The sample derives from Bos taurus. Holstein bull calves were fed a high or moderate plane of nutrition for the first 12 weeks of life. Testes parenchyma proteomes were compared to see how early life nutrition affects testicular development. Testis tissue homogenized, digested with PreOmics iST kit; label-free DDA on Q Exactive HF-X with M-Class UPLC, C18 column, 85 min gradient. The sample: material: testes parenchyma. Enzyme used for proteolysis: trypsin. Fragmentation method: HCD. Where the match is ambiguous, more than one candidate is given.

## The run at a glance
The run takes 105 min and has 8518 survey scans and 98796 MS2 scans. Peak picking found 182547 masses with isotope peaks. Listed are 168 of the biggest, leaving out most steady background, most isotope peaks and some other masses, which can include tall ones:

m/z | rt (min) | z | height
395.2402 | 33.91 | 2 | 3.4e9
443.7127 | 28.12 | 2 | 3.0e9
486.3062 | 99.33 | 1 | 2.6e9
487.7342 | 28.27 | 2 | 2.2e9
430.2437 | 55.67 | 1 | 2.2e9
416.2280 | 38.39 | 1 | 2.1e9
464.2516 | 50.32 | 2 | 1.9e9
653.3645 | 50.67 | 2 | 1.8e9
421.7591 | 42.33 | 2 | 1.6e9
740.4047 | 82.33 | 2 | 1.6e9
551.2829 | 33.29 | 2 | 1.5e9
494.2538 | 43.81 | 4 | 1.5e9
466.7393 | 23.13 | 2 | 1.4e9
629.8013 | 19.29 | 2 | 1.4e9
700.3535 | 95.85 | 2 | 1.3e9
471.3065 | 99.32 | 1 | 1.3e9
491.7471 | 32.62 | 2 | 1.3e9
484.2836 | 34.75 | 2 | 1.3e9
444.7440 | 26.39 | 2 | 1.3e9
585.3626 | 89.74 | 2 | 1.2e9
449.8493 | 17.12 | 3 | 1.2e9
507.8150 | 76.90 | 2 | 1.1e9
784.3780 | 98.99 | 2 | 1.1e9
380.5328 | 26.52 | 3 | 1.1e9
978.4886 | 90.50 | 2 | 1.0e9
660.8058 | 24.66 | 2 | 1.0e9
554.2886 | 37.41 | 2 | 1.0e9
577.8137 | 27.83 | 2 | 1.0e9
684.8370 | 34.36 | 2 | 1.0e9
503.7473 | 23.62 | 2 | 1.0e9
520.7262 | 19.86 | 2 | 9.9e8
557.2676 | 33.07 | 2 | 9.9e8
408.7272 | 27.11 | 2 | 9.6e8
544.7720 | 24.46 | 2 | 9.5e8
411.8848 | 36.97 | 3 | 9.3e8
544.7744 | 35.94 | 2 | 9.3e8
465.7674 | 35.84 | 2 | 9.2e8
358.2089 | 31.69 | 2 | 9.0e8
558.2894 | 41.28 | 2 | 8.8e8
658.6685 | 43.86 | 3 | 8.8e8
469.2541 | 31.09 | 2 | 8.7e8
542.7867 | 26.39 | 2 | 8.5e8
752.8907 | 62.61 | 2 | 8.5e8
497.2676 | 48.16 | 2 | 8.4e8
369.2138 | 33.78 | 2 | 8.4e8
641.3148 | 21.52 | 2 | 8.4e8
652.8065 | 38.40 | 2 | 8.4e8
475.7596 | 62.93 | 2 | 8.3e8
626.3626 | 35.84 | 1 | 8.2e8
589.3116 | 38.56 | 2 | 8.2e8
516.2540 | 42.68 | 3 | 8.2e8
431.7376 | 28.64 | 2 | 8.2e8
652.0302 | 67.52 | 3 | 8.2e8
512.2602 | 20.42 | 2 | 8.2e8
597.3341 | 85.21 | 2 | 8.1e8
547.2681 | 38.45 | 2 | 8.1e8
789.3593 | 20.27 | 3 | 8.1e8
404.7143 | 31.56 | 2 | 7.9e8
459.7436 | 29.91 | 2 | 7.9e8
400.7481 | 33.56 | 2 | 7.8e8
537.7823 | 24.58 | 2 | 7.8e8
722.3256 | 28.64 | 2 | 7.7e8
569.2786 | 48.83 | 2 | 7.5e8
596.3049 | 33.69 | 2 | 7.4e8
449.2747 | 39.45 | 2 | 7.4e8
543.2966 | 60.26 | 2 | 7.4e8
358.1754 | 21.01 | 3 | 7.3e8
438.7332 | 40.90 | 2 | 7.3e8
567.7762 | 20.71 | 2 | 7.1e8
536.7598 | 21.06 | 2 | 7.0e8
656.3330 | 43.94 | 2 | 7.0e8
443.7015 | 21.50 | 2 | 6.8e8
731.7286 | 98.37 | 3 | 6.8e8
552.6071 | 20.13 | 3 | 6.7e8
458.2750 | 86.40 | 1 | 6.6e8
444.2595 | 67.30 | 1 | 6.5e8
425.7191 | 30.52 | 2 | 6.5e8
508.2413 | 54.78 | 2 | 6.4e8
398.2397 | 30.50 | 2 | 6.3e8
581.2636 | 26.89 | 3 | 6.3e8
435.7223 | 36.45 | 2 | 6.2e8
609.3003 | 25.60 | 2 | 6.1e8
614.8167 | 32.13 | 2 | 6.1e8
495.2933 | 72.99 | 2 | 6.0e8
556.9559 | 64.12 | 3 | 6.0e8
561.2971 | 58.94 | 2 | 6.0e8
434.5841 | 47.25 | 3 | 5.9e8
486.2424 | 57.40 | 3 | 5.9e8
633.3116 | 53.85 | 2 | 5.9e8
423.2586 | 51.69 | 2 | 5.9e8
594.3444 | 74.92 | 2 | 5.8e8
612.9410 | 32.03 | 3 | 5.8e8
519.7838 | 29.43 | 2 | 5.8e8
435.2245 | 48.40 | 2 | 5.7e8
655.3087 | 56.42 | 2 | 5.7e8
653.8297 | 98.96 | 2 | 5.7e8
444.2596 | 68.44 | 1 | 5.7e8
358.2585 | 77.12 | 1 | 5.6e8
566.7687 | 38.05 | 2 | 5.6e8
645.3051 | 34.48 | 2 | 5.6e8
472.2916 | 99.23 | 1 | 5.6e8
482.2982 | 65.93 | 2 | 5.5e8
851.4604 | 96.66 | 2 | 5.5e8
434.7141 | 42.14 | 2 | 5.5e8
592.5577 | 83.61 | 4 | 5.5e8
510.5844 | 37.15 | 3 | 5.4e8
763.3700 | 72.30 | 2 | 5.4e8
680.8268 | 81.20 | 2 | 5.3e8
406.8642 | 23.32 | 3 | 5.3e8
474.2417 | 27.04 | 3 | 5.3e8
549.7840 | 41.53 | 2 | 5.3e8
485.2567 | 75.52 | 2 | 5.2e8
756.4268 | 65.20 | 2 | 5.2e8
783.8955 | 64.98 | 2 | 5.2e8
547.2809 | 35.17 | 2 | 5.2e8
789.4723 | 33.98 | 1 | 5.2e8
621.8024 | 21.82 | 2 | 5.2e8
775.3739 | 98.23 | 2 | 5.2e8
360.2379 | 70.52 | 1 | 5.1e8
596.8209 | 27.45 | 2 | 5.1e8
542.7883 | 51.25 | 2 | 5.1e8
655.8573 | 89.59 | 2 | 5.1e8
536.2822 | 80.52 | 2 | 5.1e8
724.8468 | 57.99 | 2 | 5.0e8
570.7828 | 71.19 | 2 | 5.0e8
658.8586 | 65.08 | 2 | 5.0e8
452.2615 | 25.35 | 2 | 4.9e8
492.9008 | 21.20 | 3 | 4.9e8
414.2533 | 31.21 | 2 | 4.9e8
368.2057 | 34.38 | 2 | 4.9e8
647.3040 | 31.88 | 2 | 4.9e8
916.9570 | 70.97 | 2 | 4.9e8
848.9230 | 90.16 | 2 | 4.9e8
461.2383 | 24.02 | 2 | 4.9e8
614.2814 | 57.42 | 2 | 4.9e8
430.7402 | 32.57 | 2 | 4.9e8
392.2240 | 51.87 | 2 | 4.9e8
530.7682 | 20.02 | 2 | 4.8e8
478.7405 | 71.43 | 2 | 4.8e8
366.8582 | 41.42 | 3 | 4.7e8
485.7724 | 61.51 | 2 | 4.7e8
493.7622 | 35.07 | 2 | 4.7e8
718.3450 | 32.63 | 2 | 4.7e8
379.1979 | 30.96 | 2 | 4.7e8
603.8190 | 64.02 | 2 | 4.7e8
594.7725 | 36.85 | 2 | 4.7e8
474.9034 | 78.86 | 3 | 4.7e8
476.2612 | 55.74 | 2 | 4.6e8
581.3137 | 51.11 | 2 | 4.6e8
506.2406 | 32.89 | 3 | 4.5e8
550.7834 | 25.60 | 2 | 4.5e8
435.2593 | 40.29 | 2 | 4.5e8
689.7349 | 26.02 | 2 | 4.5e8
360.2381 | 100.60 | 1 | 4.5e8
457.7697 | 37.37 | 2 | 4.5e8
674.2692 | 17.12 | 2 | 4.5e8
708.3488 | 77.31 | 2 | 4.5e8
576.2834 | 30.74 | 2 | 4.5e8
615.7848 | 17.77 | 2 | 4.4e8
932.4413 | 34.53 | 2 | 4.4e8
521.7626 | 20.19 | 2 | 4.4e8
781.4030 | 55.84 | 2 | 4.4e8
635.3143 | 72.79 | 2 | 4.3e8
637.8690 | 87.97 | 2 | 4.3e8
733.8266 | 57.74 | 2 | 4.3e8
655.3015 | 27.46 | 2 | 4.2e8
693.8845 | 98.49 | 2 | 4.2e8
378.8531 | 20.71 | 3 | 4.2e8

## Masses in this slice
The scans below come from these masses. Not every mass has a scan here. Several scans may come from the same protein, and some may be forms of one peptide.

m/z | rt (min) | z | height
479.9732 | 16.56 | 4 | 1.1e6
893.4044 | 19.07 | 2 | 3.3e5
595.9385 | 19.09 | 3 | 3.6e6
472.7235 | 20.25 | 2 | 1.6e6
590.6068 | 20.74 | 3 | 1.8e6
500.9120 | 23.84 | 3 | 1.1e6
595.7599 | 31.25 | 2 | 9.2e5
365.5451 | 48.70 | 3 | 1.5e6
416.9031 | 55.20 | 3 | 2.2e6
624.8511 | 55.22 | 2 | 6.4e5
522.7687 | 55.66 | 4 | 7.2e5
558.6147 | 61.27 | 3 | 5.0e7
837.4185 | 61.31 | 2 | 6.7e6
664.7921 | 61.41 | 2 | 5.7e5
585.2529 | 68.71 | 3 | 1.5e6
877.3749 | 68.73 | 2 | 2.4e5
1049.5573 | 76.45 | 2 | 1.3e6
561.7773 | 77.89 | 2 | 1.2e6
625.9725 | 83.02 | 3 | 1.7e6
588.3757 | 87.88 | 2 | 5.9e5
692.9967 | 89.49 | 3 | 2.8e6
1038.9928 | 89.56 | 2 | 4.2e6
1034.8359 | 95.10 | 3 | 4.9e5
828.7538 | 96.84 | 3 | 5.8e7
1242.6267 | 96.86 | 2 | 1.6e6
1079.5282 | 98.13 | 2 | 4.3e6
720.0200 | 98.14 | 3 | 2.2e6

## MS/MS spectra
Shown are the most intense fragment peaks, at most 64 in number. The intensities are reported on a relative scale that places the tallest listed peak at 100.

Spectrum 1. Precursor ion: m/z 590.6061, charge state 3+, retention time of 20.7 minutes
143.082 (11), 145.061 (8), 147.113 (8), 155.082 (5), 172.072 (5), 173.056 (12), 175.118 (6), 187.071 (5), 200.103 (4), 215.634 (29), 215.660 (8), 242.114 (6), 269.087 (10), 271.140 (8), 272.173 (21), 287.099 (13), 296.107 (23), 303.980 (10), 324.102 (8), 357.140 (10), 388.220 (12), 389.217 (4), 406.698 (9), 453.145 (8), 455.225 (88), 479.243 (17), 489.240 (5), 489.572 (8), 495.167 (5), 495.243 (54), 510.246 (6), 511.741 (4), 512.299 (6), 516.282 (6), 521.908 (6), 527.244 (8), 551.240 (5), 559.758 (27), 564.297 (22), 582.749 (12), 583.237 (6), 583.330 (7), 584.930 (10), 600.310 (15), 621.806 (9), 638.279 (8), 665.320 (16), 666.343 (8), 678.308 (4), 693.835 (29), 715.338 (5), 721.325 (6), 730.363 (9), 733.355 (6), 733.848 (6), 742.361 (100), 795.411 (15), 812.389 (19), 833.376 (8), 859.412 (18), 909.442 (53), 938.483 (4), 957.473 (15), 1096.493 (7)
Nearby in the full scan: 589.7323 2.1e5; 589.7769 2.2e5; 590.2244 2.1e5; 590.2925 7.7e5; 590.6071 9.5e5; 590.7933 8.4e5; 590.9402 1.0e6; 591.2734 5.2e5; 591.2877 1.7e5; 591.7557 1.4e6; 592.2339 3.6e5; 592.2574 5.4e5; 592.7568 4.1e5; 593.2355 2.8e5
Ranking: {"DGNPGSDGLP(+15.99)GRDGAP(+15.99)GAK": "70%"}
Source protein: Collagen alpha-1(III) chain (COL3A1, P04258), if the peptide is right
Fragment matches: a2 145.06; y1 147.11; b2 173.06; internal PGS 242.11; b3-H2O 269.09; b3 287.10; internal PGSD 357.14; y4 388.22; y10++ 479.24; y16+++ 495.24; y6 516.28; internal PGSDGL 527.24; y12++ 564.30; p-NH3+++ 584.93; y13++ 621.81; y14++ 665.32; y15++ 693.84; y16-H2O++ 733.36; y16-NH3++ 733.85; y16++ 742.36; y10 957.47

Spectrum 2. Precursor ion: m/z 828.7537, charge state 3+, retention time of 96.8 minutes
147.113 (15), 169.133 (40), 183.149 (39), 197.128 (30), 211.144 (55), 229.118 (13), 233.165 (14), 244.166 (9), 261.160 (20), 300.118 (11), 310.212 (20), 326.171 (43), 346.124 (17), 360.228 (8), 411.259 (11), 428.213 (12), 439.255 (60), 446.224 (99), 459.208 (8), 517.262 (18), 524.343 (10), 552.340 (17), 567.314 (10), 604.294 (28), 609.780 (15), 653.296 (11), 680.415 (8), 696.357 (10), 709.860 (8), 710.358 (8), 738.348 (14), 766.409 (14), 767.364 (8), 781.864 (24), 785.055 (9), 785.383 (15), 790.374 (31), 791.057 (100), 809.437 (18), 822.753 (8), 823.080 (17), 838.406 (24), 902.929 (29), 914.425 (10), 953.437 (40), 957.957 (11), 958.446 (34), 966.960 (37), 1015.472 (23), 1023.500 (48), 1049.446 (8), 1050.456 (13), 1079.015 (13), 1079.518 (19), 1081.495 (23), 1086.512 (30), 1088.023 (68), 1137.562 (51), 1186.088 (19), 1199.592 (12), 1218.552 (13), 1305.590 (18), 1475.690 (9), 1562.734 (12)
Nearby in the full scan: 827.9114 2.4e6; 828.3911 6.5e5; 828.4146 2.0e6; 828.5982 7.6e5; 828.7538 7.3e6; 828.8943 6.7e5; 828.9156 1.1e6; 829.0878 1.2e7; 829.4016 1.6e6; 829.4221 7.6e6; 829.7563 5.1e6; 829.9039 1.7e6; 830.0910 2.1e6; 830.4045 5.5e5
Ranking: {"LPVELQELSGLSHQYWSAPSDK": "99%"}
Source protein: DNA repair nuclease/redox regulator APEX1 (APEX1, P23196)
Fragment matches: y1 147.11; internal PV-CO 169.13; a2 183.15; internal PV 197.13; b2 211.14; internal VE 229.12; internal PSD 300.12; b3 310.21; internal PVE 326.17; a4 411.26; y4-H2O 428.21; b4 439.26; y4 446.22; y5 517.26; a5 524.34; b5 552.34; internal PVELQ 567.31; y6 604.29; y10++ 609.78; y11++ 653.30; internal PVELQE 696.36; y13++ 738.35; b14++ 766.41; y14++ 781.86; y7 790.37; y21+++ 791.06; b7 809.44; p-H2O+++ 822.75; p-NH3+++ 823.08; y15++ 838.41; y16++ 902.93; y8 953.44; y17-H2O++ 957.96; y17-NH3++ 958.45; y17++ 966.96; y18++ 1023.50; y19-H2O++ 1079.02; y19-H2O++ isotope 1079.52; y9 1081.50; y19++ 1088.02; y20++ 1137.56; y21++ 1186.09; y10 1218.55; y11 1305.59; y13 1475.69; y14 1562.73

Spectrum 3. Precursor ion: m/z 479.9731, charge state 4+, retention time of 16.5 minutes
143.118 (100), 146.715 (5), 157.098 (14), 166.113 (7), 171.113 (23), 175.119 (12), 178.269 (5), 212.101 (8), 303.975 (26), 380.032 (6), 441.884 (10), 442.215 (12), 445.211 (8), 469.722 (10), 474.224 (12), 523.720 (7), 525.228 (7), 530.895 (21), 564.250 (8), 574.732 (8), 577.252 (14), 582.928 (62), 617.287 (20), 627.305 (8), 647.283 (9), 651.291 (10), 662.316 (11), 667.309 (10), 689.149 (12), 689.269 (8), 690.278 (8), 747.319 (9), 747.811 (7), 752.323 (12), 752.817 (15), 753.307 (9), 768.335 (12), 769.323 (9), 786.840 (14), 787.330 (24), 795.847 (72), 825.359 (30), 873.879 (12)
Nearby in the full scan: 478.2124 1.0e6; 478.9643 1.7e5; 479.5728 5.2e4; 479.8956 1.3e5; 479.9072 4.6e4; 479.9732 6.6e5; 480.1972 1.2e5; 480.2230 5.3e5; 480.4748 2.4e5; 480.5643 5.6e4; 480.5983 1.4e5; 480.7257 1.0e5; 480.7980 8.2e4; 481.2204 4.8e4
Ranking: unidentified

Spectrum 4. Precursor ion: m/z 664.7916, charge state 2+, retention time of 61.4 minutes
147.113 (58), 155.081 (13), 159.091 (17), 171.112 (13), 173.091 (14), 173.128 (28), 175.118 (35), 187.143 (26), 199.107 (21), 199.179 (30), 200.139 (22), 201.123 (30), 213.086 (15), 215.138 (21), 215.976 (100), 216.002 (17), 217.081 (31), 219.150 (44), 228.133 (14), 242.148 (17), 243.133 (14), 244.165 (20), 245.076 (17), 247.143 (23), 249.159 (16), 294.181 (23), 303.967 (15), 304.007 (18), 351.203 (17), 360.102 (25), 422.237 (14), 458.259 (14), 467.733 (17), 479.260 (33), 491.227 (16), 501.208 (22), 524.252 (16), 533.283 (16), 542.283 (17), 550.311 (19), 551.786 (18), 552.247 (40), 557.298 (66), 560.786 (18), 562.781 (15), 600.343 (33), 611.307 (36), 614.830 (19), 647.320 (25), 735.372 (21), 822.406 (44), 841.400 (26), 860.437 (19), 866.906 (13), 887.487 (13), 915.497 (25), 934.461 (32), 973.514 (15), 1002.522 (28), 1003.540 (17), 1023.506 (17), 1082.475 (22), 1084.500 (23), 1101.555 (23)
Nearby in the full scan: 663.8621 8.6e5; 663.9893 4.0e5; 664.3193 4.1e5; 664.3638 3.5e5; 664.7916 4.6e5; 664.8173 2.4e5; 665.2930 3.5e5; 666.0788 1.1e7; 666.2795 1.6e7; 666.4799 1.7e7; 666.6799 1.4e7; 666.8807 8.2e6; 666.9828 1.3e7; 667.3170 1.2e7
Ranking: {"DEDFSTSSVWR": "90%"}
Source protein: Histone-lysine N-methyltransferase SETDB1 (SETDB1, E1BKH5)
Fragment matches: imm W 159.09; y1 175.12; a2 217.08; b2 245.08; b3 360.10; y6 735.37; y7 822.41; y9 1084.50

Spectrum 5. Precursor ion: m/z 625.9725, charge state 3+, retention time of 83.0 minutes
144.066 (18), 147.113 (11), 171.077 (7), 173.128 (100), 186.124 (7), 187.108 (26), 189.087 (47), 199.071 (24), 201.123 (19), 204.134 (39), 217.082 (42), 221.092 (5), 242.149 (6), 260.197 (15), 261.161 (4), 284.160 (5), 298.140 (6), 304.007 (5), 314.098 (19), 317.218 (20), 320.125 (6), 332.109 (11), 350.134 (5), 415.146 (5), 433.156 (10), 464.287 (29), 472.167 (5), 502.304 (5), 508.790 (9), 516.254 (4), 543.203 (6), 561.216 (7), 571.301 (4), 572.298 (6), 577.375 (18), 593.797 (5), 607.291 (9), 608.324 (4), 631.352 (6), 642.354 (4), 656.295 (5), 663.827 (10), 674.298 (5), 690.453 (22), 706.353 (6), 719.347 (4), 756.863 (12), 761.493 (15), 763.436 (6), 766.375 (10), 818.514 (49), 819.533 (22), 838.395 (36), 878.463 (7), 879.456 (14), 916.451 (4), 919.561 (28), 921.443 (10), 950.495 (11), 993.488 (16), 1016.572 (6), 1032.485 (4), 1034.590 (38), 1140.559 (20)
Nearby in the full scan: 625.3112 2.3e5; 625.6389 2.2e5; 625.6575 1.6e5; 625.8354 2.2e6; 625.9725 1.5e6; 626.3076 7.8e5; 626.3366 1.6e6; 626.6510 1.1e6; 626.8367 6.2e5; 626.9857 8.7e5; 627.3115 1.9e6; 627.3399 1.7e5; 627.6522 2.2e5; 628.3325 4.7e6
Ranking: {"SIYGEK(+58.01)FDDENFILK": "75%"}
Source protein: Peptidyl-prolyl cis-trans isomerase A (PPIA, P62935), if the peptide is right
Fragment matches: y1 147.11; a2 173.13; b2 201.12; y2 260.20; internal YGE 350.13; y10++ 663.83; y11-H2O++ 719.35; y12++ 756.86; y6 763.44; y13++ 838.40; y7 878.46; y8 993.49; y9 1140.56

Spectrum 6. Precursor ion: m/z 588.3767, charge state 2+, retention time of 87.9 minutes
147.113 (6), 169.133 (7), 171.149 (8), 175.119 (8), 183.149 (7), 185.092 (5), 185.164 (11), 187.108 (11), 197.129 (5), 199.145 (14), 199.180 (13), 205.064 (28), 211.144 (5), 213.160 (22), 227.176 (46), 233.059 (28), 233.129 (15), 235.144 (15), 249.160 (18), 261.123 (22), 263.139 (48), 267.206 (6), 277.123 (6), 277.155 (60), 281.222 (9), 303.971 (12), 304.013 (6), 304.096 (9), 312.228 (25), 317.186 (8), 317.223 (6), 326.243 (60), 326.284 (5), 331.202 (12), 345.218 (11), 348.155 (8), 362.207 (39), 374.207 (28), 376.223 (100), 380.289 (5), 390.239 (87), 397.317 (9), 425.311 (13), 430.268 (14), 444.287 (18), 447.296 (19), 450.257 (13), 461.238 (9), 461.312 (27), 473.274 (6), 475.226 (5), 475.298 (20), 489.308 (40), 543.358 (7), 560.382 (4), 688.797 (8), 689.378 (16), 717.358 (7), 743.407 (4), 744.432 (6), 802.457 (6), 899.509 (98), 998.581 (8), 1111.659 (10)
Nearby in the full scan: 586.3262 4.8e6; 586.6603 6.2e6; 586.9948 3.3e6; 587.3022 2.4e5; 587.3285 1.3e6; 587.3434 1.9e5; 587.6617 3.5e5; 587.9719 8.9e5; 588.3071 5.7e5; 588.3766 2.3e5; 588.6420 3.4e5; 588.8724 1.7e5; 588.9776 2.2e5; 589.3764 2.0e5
Ranking: no reliable match

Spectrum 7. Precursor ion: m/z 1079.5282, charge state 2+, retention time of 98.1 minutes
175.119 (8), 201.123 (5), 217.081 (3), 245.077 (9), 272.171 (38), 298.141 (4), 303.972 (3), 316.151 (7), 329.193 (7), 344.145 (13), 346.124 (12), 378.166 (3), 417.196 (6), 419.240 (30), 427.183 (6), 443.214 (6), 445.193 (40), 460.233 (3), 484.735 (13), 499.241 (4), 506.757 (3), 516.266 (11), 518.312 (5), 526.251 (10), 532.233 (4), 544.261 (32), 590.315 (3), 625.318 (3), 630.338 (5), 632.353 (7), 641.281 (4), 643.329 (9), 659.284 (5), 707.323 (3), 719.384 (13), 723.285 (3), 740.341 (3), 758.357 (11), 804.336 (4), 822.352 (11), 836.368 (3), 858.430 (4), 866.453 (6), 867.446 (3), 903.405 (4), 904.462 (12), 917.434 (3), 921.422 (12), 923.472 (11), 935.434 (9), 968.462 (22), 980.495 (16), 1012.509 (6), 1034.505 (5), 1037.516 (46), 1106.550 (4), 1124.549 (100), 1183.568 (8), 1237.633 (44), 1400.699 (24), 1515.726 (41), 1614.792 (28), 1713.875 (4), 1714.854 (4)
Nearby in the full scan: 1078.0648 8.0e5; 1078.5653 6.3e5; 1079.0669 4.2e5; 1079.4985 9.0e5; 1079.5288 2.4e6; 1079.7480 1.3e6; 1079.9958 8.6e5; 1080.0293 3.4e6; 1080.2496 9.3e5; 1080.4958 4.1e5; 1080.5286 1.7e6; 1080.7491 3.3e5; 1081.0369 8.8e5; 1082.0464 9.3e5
Ranking: {"VTDEVVDYISGGGFSNVFPR": "99%"}
Source protein: Tripeptidyl-peptidase 1 (TPP1, Q0V8B6)
Fragment matches: y1 175.12; b2 201.12; internal TD 217.08; internal DE 245.08; y2 272.17; b3-H2O 298.14; b3 316.15; internal DEV 344.15; internal TDE 346.12; internal VDY 378.17; a4 417.20; y3 419.24; b4-H2O 427.18; internal DEVV 443.21; b4 445.19; a5 516.27; y4 518.31; b5-H2O 526.25; b5 544.26; b6-H2O 625.32; y5 632.35; b6 643.33; y6 719.38; b7-H2O 740.34; b7 758.36; y7 866.45; b8-H2O 903.41; b8 921.42; y8 923.47; y9 980.50; b9 1034.51; y10 1037.52; y11 1124.55; y12 1237.63; y13 1400.70; y14 1515.73; y15 1614.79

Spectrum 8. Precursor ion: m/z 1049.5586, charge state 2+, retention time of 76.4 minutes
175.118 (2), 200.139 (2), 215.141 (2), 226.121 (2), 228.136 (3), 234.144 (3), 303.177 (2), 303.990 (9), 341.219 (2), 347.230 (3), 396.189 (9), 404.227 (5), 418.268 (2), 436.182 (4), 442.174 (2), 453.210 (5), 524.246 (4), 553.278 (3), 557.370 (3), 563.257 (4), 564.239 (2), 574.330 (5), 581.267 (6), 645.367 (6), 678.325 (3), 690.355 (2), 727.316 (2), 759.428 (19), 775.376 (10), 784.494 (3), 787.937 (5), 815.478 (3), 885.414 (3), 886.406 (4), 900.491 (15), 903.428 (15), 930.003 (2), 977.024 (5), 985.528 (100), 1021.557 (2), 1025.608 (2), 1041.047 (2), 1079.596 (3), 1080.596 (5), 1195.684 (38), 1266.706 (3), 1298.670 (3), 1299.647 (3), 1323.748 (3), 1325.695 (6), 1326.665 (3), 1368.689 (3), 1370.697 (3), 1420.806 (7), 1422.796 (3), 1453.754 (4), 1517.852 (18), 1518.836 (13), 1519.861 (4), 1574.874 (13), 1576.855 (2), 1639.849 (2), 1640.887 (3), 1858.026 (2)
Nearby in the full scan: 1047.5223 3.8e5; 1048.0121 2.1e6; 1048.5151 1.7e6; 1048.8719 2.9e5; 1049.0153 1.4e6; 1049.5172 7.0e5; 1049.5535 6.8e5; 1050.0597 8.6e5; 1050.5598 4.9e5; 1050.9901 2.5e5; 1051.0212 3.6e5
Ranking: {"GAP(+15.99)GPQGPPGAP(+15.99)GPLGIAGLTGAR": "75%"}
Source protein: Collagen alpha-1(III) chain (COL3A1, P04258), if the peptide is right
Fragment matches: y1 175.12; internal LT 215.14; internal PQ 226.12; y3 303.18; b5 396.19; y4 404.23; internal P(+15.99)GPQG 453.21; b6 524.25; a7 553.28; b7-H2O 563.26; b7-NH3 564.24; y6 574.33; b7 581.27; y7 645.37; b8 678.33; y17++ 759.43; b9 775.38; y18++ 787.94; y9 815.48; b11-H2O 885.41; b11-NH3 886.41; y20++ 900.49; b11 903.43; y22-NH3++ 977.02; y22++ 985.53; y11 1025.61; p-NH3++ 1041.05; y13 1195.68; y14 1266.71; y15 1323.75; y16 1420.81; b17 1453.75; y17 1517.85; y18 1574.87

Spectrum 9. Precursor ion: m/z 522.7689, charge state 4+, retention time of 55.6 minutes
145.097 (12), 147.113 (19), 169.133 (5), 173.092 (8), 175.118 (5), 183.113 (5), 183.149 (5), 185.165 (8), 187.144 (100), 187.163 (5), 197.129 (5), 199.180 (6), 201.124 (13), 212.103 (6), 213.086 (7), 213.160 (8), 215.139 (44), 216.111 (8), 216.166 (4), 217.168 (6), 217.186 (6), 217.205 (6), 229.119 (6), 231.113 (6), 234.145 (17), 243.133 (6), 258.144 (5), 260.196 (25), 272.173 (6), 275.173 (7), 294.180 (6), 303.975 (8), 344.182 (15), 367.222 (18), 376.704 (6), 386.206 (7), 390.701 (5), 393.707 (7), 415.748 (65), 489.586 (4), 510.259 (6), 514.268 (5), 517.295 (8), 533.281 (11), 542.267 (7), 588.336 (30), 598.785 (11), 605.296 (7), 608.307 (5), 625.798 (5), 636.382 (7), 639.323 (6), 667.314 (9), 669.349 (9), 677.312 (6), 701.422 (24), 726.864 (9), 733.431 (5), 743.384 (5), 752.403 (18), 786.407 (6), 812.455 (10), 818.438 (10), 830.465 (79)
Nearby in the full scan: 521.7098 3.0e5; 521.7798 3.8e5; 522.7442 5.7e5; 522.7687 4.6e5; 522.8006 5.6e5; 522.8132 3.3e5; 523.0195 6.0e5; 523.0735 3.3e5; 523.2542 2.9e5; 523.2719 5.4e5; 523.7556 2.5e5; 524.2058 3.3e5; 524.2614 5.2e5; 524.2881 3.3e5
Ranking: {"TANKDHLVTAYNHLFESK": "90%"}
Source protein: Peptidyl-prolyl cis-trans isomerase FKBP3 (FKBP3, P26884)
Fragment matches: a2 145.10; y1 147.11; b2 173.09; y2 234.15; b7++ 390.70; y4 510.26; y10++ 605.30; y16+++ 639.32; b6 667.31; y6-NH3 743.38
Another precursor seems to contribute: TLEIALEQK (2+, m/z 522.80): b2 215.14; y2 275.17; b3 344.18; y4 517.30; y5 588.34; y6 701.42; y7 830.47

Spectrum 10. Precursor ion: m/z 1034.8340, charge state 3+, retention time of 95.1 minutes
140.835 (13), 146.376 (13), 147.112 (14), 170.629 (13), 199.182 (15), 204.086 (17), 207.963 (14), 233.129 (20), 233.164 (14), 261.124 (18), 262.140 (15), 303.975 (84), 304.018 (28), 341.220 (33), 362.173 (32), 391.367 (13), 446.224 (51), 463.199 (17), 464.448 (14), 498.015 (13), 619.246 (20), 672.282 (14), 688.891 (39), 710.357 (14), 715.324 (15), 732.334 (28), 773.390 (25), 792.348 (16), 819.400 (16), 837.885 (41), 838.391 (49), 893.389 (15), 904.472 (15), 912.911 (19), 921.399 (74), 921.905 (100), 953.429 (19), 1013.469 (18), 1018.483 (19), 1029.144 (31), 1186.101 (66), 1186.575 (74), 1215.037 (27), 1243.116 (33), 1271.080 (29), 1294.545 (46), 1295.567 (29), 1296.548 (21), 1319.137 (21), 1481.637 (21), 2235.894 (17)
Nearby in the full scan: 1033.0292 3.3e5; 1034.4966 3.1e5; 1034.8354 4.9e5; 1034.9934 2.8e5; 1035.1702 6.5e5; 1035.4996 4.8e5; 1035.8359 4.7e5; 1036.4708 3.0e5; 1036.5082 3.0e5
Against scan 2, this peptide measures about 618.24 Da heavier. Shared peaks include scan 2's y1, y4, y8, y15++ and y21++.
Ranking: {"C(+57.02)SENKLPVELQELSGLSHQYWSAPSDK": "90%"}
Source protein: DNA repair nuclease/redox regulator APEX1 (APEX1, P23196)
Fragment matches: y1 147.11; y2 262.14; y4 446.22; b5 619.25; b6 732.33; y15++ 838.39; y8 953.43; p-NH3+++ 1029.14; y21++ 1186.10

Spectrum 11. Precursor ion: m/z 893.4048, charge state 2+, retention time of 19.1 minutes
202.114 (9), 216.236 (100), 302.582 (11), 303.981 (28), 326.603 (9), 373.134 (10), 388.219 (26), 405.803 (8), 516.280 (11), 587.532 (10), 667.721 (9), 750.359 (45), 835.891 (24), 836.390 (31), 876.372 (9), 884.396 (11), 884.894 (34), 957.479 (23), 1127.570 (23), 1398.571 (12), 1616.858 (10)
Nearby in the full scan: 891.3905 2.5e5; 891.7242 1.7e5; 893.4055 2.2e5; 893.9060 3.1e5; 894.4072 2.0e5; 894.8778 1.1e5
Ranking: {"DGNP(+15.99)GSDGLP(+15.99)GRDGAP(+15.99)GAK": "35%"}
Source protein: Collagen alpha-1(III) chain (COL3A1, P04258), if the peptide is right
Fragment matches: internal P(+15.99)GSD 373.13; y4 388.22; y6 516.28; y16++ 750.36; y18++ 835.89; y18++ isotope 836.39; p-H2O++ 884.40; p-NH3++ 884.89; y10 957.48; y12 1127.57; b15 1398.57

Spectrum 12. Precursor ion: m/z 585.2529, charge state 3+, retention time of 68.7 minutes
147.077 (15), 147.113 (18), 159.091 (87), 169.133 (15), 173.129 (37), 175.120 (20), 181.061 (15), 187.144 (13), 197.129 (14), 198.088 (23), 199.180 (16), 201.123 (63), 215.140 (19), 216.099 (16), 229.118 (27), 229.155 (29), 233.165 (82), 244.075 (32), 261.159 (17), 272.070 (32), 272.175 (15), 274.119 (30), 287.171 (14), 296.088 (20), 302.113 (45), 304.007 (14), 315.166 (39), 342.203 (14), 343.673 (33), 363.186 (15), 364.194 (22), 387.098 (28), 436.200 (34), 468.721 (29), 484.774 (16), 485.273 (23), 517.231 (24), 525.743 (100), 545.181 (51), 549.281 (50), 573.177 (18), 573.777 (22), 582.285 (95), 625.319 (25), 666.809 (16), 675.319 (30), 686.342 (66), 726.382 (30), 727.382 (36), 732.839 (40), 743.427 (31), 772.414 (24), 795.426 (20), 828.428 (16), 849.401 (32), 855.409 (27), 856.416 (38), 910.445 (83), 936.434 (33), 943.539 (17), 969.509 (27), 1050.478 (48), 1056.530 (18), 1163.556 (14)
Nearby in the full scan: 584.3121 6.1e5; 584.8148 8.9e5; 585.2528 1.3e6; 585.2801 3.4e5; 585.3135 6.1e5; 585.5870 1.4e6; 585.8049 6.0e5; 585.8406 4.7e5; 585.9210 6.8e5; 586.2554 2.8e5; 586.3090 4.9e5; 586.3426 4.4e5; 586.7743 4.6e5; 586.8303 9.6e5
Ranking: {"EC(+57.02)DWLNSYHLTC(+57.02)R": "99%"}
Source protein: Xaa-Pro aminopeptidase 1 (XPNPEP1, Q1JPJ2)
Fragment matches: imm W 159.09; y1 175.12; internal LT-CO 187.14; internal LT-H2O 197.13; internal LT 215.14; b2-H2O 272.07; internal DW-CO 274.12; internal DW 302.11; internal LNS 315.17; y5++ 343.67; b3-H2O 387.10; y3 436.20; y7++ 468.72; y8-NH3++ 517.23; y8++ 525.74; y4 549.28; b4-H2O 573.18; y9-NH3++ 573.78; y9++ 582.29; y10-NH3++ 666.81; y10++ 675.32; y5 686.34; y11++ 732.84; y6 849.40; y7 936.43; y8 1050.48; y9 1163.56

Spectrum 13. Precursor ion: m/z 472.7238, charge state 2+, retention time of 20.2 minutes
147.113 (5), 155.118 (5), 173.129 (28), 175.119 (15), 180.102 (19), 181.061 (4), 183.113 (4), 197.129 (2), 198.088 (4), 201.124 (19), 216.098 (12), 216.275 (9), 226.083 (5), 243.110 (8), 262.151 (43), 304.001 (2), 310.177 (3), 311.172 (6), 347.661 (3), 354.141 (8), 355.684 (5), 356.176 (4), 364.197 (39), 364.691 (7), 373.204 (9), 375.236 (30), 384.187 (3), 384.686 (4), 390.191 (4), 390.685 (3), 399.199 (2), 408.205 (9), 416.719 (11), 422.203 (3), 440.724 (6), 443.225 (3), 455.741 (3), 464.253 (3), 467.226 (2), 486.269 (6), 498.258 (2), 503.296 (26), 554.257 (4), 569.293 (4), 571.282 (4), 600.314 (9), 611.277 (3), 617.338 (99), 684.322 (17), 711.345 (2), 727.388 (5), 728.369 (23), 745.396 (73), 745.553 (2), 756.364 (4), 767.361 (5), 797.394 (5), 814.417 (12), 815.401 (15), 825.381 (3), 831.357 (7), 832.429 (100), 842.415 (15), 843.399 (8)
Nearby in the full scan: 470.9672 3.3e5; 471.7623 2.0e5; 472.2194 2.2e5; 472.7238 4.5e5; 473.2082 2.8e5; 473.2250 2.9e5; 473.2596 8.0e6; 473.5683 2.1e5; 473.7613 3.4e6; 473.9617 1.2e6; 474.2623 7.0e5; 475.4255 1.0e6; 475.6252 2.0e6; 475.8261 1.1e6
Ranking: {"LM(+15.99)DASTYK": "90%"}
Source protein: Phosphomevalonate kinase (PMVK, Q2KIU2)
Fragment matches: y1 147.11; b2-CH4SO 197.13; y2 310.18; p-CH4SO++ 440.72; y4 498.26; y5 569.29; y6 684.32; y7-CH4SO 767.36; y7 831.36
Another precursor seems to contribute: LSQNQISR (2+, m/z 473.26): y1 175.12; b2 201.12; y2 262.15; y3 375.24; b4 443.23; y4 503.30; b5 571.28; y5 617.34; y6 745.40; y7 832.43

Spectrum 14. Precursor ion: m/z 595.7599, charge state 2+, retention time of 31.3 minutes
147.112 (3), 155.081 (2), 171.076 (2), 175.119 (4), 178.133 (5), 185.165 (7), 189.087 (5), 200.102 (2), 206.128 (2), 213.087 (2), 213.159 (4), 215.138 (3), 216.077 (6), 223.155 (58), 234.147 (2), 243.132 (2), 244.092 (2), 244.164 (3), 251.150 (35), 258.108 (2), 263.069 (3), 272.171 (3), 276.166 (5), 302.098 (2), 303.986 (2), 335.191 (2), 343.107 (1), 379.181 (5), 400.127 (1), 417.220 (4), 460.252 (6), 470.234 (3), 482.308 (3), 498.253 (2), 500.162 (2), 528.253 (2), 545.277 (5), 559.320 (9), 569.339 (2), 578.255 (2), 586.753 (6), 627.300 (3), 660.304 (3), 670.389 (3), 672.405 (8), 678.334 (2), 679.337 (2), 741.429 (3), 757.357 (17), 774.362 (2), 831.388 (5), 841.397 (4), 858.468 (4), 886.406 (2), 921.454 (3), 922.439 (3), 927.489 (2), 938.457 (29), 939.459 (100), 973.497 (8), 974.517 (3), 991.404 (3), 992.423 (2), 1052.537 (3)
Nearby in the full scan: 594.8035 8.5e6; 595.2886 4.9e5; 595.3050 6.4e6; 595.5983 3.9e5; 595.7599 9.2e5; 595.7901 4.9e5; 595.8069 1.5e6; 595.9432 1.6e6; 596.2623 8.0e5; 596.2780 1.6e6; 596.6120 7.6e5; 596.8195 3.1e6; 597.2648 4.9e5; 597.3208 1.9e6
Ranking: {"QAC(+57.02)GFEYTSK": "90%"}
Source protein: Cullin-1 (CUL1, A0A3Q1M2H6)
Fragment matches: y1 147.11; b2 200.10; y2 234.15; y3 335.19; b3-NH3 343.11; b4-NH3 400.13; y4 498.25; p-H2O++ 586.75; y5 627.30; y6 774.36; y7 831.39; y8 991.40

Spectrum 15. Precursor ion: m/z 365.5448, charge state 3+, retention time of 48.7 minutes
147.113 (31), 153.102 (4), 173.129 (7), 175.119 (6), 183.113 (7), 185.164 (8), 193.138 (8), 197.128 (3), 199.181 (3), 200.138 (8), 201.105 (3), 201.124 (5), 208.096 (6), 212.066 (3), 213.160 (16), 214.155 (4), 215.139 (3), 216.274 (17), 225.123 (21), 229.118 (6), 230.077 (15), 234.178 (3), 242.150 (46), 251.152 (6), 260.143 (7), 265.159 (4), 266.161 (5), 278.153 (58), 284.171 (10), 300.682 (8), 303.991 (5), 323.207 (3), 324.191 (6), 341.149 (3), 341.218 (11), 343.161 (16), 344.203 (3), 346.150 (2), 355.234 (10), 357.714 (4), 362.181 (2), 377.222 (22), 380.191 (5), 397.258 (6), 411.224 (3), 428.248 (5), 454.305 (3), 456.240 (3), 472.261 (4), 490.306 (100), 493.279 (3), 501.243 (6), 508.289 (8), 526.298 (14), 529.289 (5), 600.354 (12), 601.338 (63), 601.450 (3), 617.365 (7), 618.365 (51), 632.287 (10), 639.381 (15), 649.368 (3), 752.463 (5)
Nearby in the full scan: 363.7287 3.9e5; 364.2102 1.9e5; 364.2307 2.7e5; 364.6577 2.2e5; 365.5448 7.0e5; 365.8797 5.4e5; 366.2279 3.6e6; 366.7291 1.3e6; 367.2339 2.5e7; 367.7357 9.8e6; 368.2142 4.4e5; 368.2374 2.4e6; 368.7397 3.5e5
Ranking: {"LDNIIEIHK": "99%"}
Source protein: Alpha-methylacyl-CoA racemase (AMACR, Q148I9)
Fragment matches: y1 147.11; a2 201.12; b2 229.12; y2-H2O 266.16; y2 284.17; b3 343.16; y3 397.26; a4 428.25; b4 456.24; y4-H2O 508.29; y4 526.30; y5 639.38; y6 752.46

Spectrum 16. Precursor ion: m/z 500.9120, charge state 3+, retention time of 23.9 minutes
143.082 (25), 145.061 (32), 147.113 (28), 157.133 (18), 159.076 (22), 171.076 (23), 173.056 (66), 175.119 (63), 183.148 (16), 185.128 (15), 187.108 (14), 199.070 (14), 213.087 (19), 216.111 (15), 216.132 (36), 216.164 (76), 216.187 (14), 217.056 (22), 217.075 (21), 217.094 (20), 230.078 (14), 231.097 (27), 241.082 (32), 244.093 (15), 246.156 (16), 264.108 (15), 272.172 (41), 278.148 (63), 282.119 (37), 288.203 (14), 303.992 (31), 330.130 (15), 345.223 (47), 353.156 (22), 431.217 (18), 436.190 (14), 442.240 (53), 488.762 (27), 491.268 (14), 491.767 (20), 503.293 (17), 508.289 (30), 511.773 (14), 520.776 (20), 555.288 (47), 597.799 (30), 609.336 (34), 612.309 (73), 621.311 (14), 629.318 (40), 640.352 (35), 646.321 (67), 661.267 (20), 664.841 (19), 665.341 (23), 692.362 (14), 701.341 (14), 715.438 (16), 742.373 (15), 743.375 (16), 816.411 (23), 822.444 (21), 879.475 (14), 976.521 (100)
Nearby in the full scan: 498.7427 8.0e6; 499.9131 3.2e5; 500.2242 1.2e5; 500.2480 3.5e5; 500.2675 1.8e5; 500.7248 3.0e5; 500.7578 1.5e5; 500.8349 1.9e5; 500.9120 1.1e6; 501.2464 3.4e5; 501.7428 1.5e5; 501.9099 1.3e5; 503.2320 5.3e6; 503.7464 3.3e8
Ranking: {"DGASGHPGPIGP(+15.99)P(+15.99)GPR": "75%"}
Source protein: Collagen alpha-1(III) chain (COL3A1, P04258), if the peptide is right
Fragment matches: a2 145.06; b2 173.06; y1 175.12; b3 244.09; internal SGH-H2O 264.11; y2 272.17; y5++ 278.15; internal SGH 282.12; internal ASGH 353.16; y4 442.24; y10++ 488.76; y5 555.29; y6 612.31; y13++ 629.32; b8-H2O 661.27; y14++ 664.84; y14++ isotope 665.34; y8 822.44; y9 879.48; y10 976.52

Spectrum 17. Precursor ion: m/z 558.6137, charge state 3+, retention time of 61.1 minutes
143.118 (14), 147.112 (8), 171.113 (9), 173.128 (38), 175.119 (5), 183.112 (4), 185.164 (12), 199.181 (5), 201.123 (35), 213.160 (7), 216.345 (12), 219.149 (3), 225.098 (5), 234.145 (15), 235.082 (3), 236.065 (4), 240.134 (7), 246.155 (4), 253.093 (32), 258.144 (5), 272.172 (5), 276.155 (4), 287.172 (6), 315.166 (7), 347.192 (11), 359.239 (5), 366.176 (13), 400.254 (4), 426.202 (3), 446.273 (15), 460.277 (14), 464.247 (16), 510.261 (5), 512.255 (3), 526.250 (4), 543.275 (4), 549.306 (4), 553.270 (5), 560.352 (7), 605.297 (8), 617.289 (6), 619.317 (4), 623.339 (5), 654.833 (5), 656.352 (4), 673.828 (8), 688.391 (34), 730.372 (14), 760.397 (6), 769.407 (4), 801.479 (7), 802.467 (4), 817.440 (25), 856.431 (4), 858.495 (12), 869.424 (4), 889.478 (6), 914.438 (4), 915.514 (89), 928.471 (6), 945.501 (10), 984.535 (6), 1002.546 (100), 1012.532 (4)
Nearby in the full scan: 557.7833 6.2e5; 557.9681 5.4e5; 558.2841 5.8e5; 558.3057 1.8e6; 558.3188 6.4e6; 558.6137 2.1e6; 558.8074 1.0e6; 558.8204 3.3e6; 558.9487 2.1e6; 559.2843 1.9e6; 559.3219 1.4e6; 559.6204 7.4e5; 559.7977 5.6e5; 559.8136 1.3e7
Relative to scan 9, this peptide measures about 414.23 Da lighter. Recurring here: that scan's y1, y2 and y10++. Shifted by that mass: scan 9's b6 to 253.09 (b2 here).
Ranking: {"DHLVTAYNHLFESK": "99%"}
Source protein: Peptidyl-prolyl cis-trans isomerase FKBP3 (FKBP3, P26884)
Fragment matches: y1 147.11; a2 225.10; y2 234.15; b2-H2O 235.08; b2 253.09; b3 366.18; b9++ 526.25; y10++ 605.30; b6-H2O 619.32; y5 623.34; y11++ 654.83; y6 760.40; y7-H2O 856.43; b8 914.44
Another precursor seems to contribute: ISGGLEVLAEK (2+, m/z 558.32): b2 201.12; b3 258.14; y2 276.16; b4 315.17; y3 347.19; y4 460.28; y6 688.39; y8 858.50; y9 915.51; y10 1002.55

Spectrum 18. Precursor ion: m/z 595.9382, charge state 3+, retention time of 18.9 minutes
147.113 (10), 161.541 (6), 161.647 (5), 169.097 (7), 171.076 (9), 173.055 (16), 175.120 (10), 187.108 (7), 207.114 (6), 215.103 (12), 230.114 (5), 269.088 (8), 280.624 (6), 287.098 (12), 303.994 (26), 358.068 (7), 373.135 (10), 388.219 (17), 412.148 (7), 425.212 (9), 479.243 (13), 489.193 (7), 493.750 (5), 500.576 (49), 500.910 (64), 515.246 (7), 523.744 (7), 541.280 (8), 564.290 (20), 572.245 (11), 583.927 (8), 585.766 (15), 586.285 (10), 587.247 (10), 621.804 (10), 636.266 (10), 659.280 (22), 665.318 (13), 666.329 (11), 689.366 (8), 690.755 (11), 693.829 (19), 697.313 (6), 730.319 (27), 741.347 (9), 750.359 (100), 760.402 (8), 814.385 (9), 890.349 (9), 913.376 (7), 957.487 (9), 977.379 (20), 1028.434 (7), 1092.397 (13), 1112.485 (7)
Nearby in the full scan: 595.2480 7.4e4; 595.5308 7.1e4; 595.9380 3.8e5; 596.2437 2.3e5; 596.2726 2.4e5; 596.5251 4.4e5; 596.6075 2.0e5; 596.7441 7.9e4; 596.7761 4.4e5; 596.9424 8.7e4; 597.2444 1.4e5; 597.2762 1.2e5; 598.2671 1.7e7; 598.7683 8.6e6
Ranking: {"DGNP(+15.99)GSDGLP(+15.99)GRDGAP(+15.99)GAK": "75%"}
Source protein: Collagen alpha-1(III) chain (COL3A1, P04258), if the peptide is right
Fragment matches: y1 147.11; b2 173.06; b3-H2O 269.09; b3 287.10; internal P(+15.99)GSD 373.14; y4 388.22; y10++ 479.24; y16+++ 500.58; y16+++ isotope 500.91; y12++ 564.29; y13++ 621.80; y14++ 665.32; y15++ 693.83; y16-H2O++ 741.35; y16++ 750.36; y10 957.49

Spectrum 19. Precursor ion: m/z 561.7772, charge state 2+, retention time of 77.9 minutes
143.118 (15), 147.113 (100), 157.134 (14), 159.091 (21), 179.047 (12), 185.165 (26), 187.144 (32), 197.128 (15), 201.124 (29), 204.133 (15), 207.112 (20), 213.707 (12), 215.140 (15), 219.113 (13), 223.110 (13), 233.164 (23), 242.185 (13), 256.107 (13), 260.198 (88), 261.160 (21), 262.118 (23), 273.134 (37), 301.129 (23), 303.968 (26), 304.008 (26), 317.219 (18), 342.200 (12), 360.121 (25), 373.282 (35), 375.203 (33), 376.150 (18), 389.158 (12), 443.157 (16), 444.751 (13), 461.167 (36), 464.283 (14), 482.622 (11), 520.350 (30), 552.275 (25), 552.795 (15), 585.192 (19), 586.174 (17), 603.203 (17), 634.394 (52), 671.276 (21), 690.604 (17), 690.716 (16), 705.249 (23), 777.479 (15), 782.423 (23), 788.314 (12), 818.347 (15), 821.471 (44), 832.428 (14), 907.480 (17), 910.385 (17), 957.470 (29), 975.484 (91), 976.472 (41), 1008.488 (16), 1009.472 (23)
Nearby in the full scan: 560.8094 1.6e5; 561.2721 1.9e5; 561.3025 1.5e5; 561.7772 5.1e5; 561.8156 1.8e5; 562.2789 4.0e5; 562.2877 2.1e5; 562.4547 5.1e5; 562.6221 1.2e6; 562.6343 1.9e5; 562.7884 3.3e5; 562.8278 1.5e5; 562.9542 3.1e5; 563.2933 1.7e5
Ranking: {"FD(-18.01)DENFILK": "40%", "FDD(-18.01)ENFILK": "40%", "FDDE(-18.01)NFILK": "10%"}
Source protein: Peptidyl-prolyl cis-trans isomerase A (PPIA, P62935) (or a close relative)
Fragment matches for the leading candidate: y1 147.11; y2-H2O 242.19; y2 260.20; b3 360.12; y3 373.28; internal NFI 375.20; y4 520.35; b5-H2O 585.19; b5-NH3 586.17; b5 603.20; y5 634.39; y8-H2O 957.47; y8 975.48

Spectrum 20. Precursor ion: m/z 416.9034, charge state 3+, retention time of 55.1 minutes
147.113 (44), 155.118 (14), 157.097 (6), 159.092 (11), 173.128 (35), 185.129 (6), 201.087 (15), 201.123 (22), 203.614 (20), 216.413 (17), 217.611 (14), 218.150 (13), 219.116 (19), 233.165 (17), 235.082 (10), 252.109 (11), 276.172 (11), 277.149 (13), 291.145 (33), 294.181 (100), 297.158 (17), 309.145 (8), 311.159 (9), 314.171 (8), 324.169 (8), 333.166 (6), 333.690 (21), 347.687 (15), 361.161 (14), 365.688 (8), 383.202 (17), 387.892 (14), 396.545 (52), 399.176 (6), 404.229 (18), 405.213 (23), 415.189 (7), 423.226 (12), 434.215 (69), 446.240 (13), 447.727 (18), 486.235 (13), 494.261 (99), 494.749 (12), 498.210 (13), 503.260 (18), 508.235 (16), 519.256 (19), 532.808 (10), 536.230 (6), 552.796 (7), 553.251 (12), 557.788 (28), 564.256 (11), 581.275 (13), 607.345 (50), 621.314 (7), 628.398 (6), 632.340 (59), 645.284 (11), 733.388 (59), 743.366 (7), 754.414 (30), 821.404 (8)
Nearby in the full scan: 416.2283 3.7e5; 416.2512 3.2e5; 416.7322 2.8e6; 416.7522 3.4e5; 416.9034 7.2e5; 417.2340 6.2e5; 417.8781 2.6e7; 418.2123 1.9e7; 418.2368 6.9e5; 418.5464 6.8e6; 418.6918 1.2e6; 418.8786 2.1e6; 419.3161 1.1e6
Ranking: {"SPADLHLSPLAK": "90%"}
Source protein: WIZ zinc finger (WIZ, F1MLJ0)
Fragment matches: y1 147.11; a2 157.10; y2-NH3 201.12; y2 218.15; b6++ 311.16; y11+++ 387.89; y10++ 532.81; y6 628.40; b8 821.40
Another precursor seems to contribute: M(+15.99)VNHFIAEFK (3+, m/z 417.88): y2 294.18; y3 423.23; y4 494.26; b4 498.21; y5 607.35; b5 645.28; y6 754.41

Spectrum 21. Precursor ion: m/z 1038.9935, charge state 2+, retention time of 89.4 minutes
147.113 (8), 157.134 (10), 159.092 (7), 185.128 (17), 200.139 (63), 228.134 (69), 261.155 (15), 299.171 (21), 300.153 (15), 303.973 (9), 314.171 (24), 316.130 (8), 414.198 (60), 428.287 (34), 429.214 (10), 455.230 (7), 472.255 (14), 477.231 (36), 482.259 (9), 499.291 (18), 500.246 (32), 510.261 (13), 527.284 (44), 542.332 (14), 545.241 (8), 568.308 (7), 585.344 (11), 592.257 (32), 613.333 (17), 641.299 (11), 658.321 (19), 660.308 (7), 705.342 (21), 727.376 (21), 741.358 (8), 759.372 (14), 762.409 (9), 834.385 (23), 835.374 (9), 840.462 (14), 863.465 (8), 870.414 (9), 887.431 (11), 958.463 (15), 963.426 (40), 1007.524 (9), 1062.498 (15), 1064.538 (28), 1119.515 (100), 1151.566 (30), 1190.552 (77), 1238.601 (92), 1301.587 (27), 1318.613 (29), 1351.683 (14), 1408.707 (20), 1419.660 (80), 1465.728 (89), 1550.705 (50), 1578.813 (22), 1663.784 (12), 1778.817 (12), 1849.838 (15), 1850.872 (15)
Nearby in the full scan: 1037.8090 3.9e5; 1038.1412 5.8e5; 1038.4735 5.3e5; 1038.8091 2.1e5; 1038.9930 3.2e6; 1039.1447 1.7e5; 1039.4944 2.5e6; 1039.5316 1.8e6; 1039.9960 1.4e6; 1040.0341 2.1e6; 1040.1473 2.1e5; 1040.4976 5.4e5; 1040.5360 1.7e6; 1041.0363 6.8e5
Ranking: {"NIADLMTQAGVEELDSENK": "99%"}
Source protein: Heat shock factor-binding protein 1 (HSBP1, Q3ZC22)
Fragment matches: y1 147.11; internal IA-CO 157.13; internal IA 185.13; a2 200.14; b2 228.13; y2 261.16; b3 299.17; internal IAD 300.15; b4 414.20; y4 477.23; a5 499.29; b5-NH3 510.26; b5 527.28; y5 592.26; b6-NH3 641.30; b6 658.32; y6 705.34; b7-H2O 741.36; b7 759.37; y7 834.39; b8 887.43; b9 958.46; y8 963.43; y9 1062.50; y10 1119.52; y11 1190.55; y12-NH3 1301.59; y12 1318.61; y13 1419.66; y14 1550.71; y15 1663.78; y16 1778.82; y17 1849.84

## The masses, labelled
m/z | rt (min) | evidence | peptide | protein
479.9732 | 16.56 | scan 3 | unknown | -
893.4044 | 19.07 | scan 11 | DGNP(+15.99)GSDGLP(+15.99)GRDGAP(+15.99)GAK (only a guess) | COL3A1, if the peptide is right
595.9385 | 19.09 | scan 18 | DGNP(+15.99)GSDGLP(+15.99)GRDGAP(+15.99)GAK (uncertain) | COL3A1, if the peptide is right
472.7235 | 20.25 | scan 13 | LM(+15.99)DASTYK | PMVK
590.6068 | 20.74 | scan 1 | DGNPGSDGLP(+15.99)GRDGAP(+15.99)GAK (uncertain) | COL3A1, if the peptide is right
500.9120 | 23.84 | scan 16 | DGASGHPGPIGP(+15.99)P(+15.99)GPR (uncertain) | COL3A1, if the peptide is right
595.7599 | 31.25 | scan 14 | QAC(+57.02)GFEYTSK | CUL1
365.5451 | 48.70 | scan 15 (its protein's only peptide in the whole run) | LDNIIEIHK | AMACR (rests on one peptide)
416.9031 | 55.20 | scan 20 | SPADLHLSPLAK | WIZ
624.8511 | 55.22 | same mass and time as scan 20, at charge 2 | SPADLHLSPLAK | WIZ
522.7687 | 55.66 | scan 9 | TANKDHLVTAYNHLFESK | FKBP3
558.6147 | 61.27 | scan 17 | DHLVTAYNHLFESK | FKBP3
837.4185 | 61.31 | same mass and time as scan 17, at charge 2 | DHLVTAYNHLFESK | FKBP3
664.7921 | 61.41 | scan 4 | DEDFSTSSVWR | SETDB1
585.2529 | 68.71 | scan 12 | EC(+57.02)DWLNSYHLTC(+57.02)R | XPNPEP1
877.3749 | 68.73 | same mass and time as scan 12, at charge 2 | EC(+57.02)DWLNSYHLTC(+57.02)R | XPNPEP1
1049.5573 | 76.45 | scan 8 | GAP(+15.99)GPQGPPGAP(+15.99)GPLGIAGLTGAR (uncertain) | COL3A1, if the peptide is right
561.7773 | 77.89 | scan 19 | FD(-18.01)DENFILK (site uncertain) | PPIA (or a close relative)
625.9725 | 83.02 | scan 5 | SIYGEK(+58.01)FDDENFILK (uncertain) | PPIA, if the peptide is right
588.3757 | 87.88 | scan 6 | unknown | -
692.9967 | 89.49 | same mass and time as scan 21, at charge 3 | NIADLMTQAGVEELDSENK | HSBP1
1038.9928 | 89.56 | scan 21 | NIADLMTQAGVEELDSENK | HSBP1
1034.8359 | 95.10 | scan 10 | C(+57.02)SENKLPVELQELSGLSHQYWSAPSDK | APEX1
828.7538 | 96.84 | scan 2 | LPVELQELSGLSHQYWSAPSDK | APEX1
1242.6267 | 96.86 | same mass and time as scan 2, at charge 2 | LPVELQELSGLSHQYWSAPSDK | APEX1
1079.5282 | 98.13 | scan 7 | VTDEVVDYISGGGFSNVFPR | TPP1
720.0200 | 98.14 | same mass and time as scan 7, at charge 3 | VTDEVVDYISGGGFSNVFPR | TPP1

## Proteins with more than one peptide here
- Scans 2 and 10: 2 peptides of DNA repair nuclease/redox regulator APEX1 (APEX1, P23196). These scans cover residues 99-125 of its 318 residues.
- Scans 9 and 17: 2 peptides of Peptidyl-prolyl cis-trans isomerase FKBP3 (FKBP3, P26884). These scans cover residues 53-70 of its 224 residues.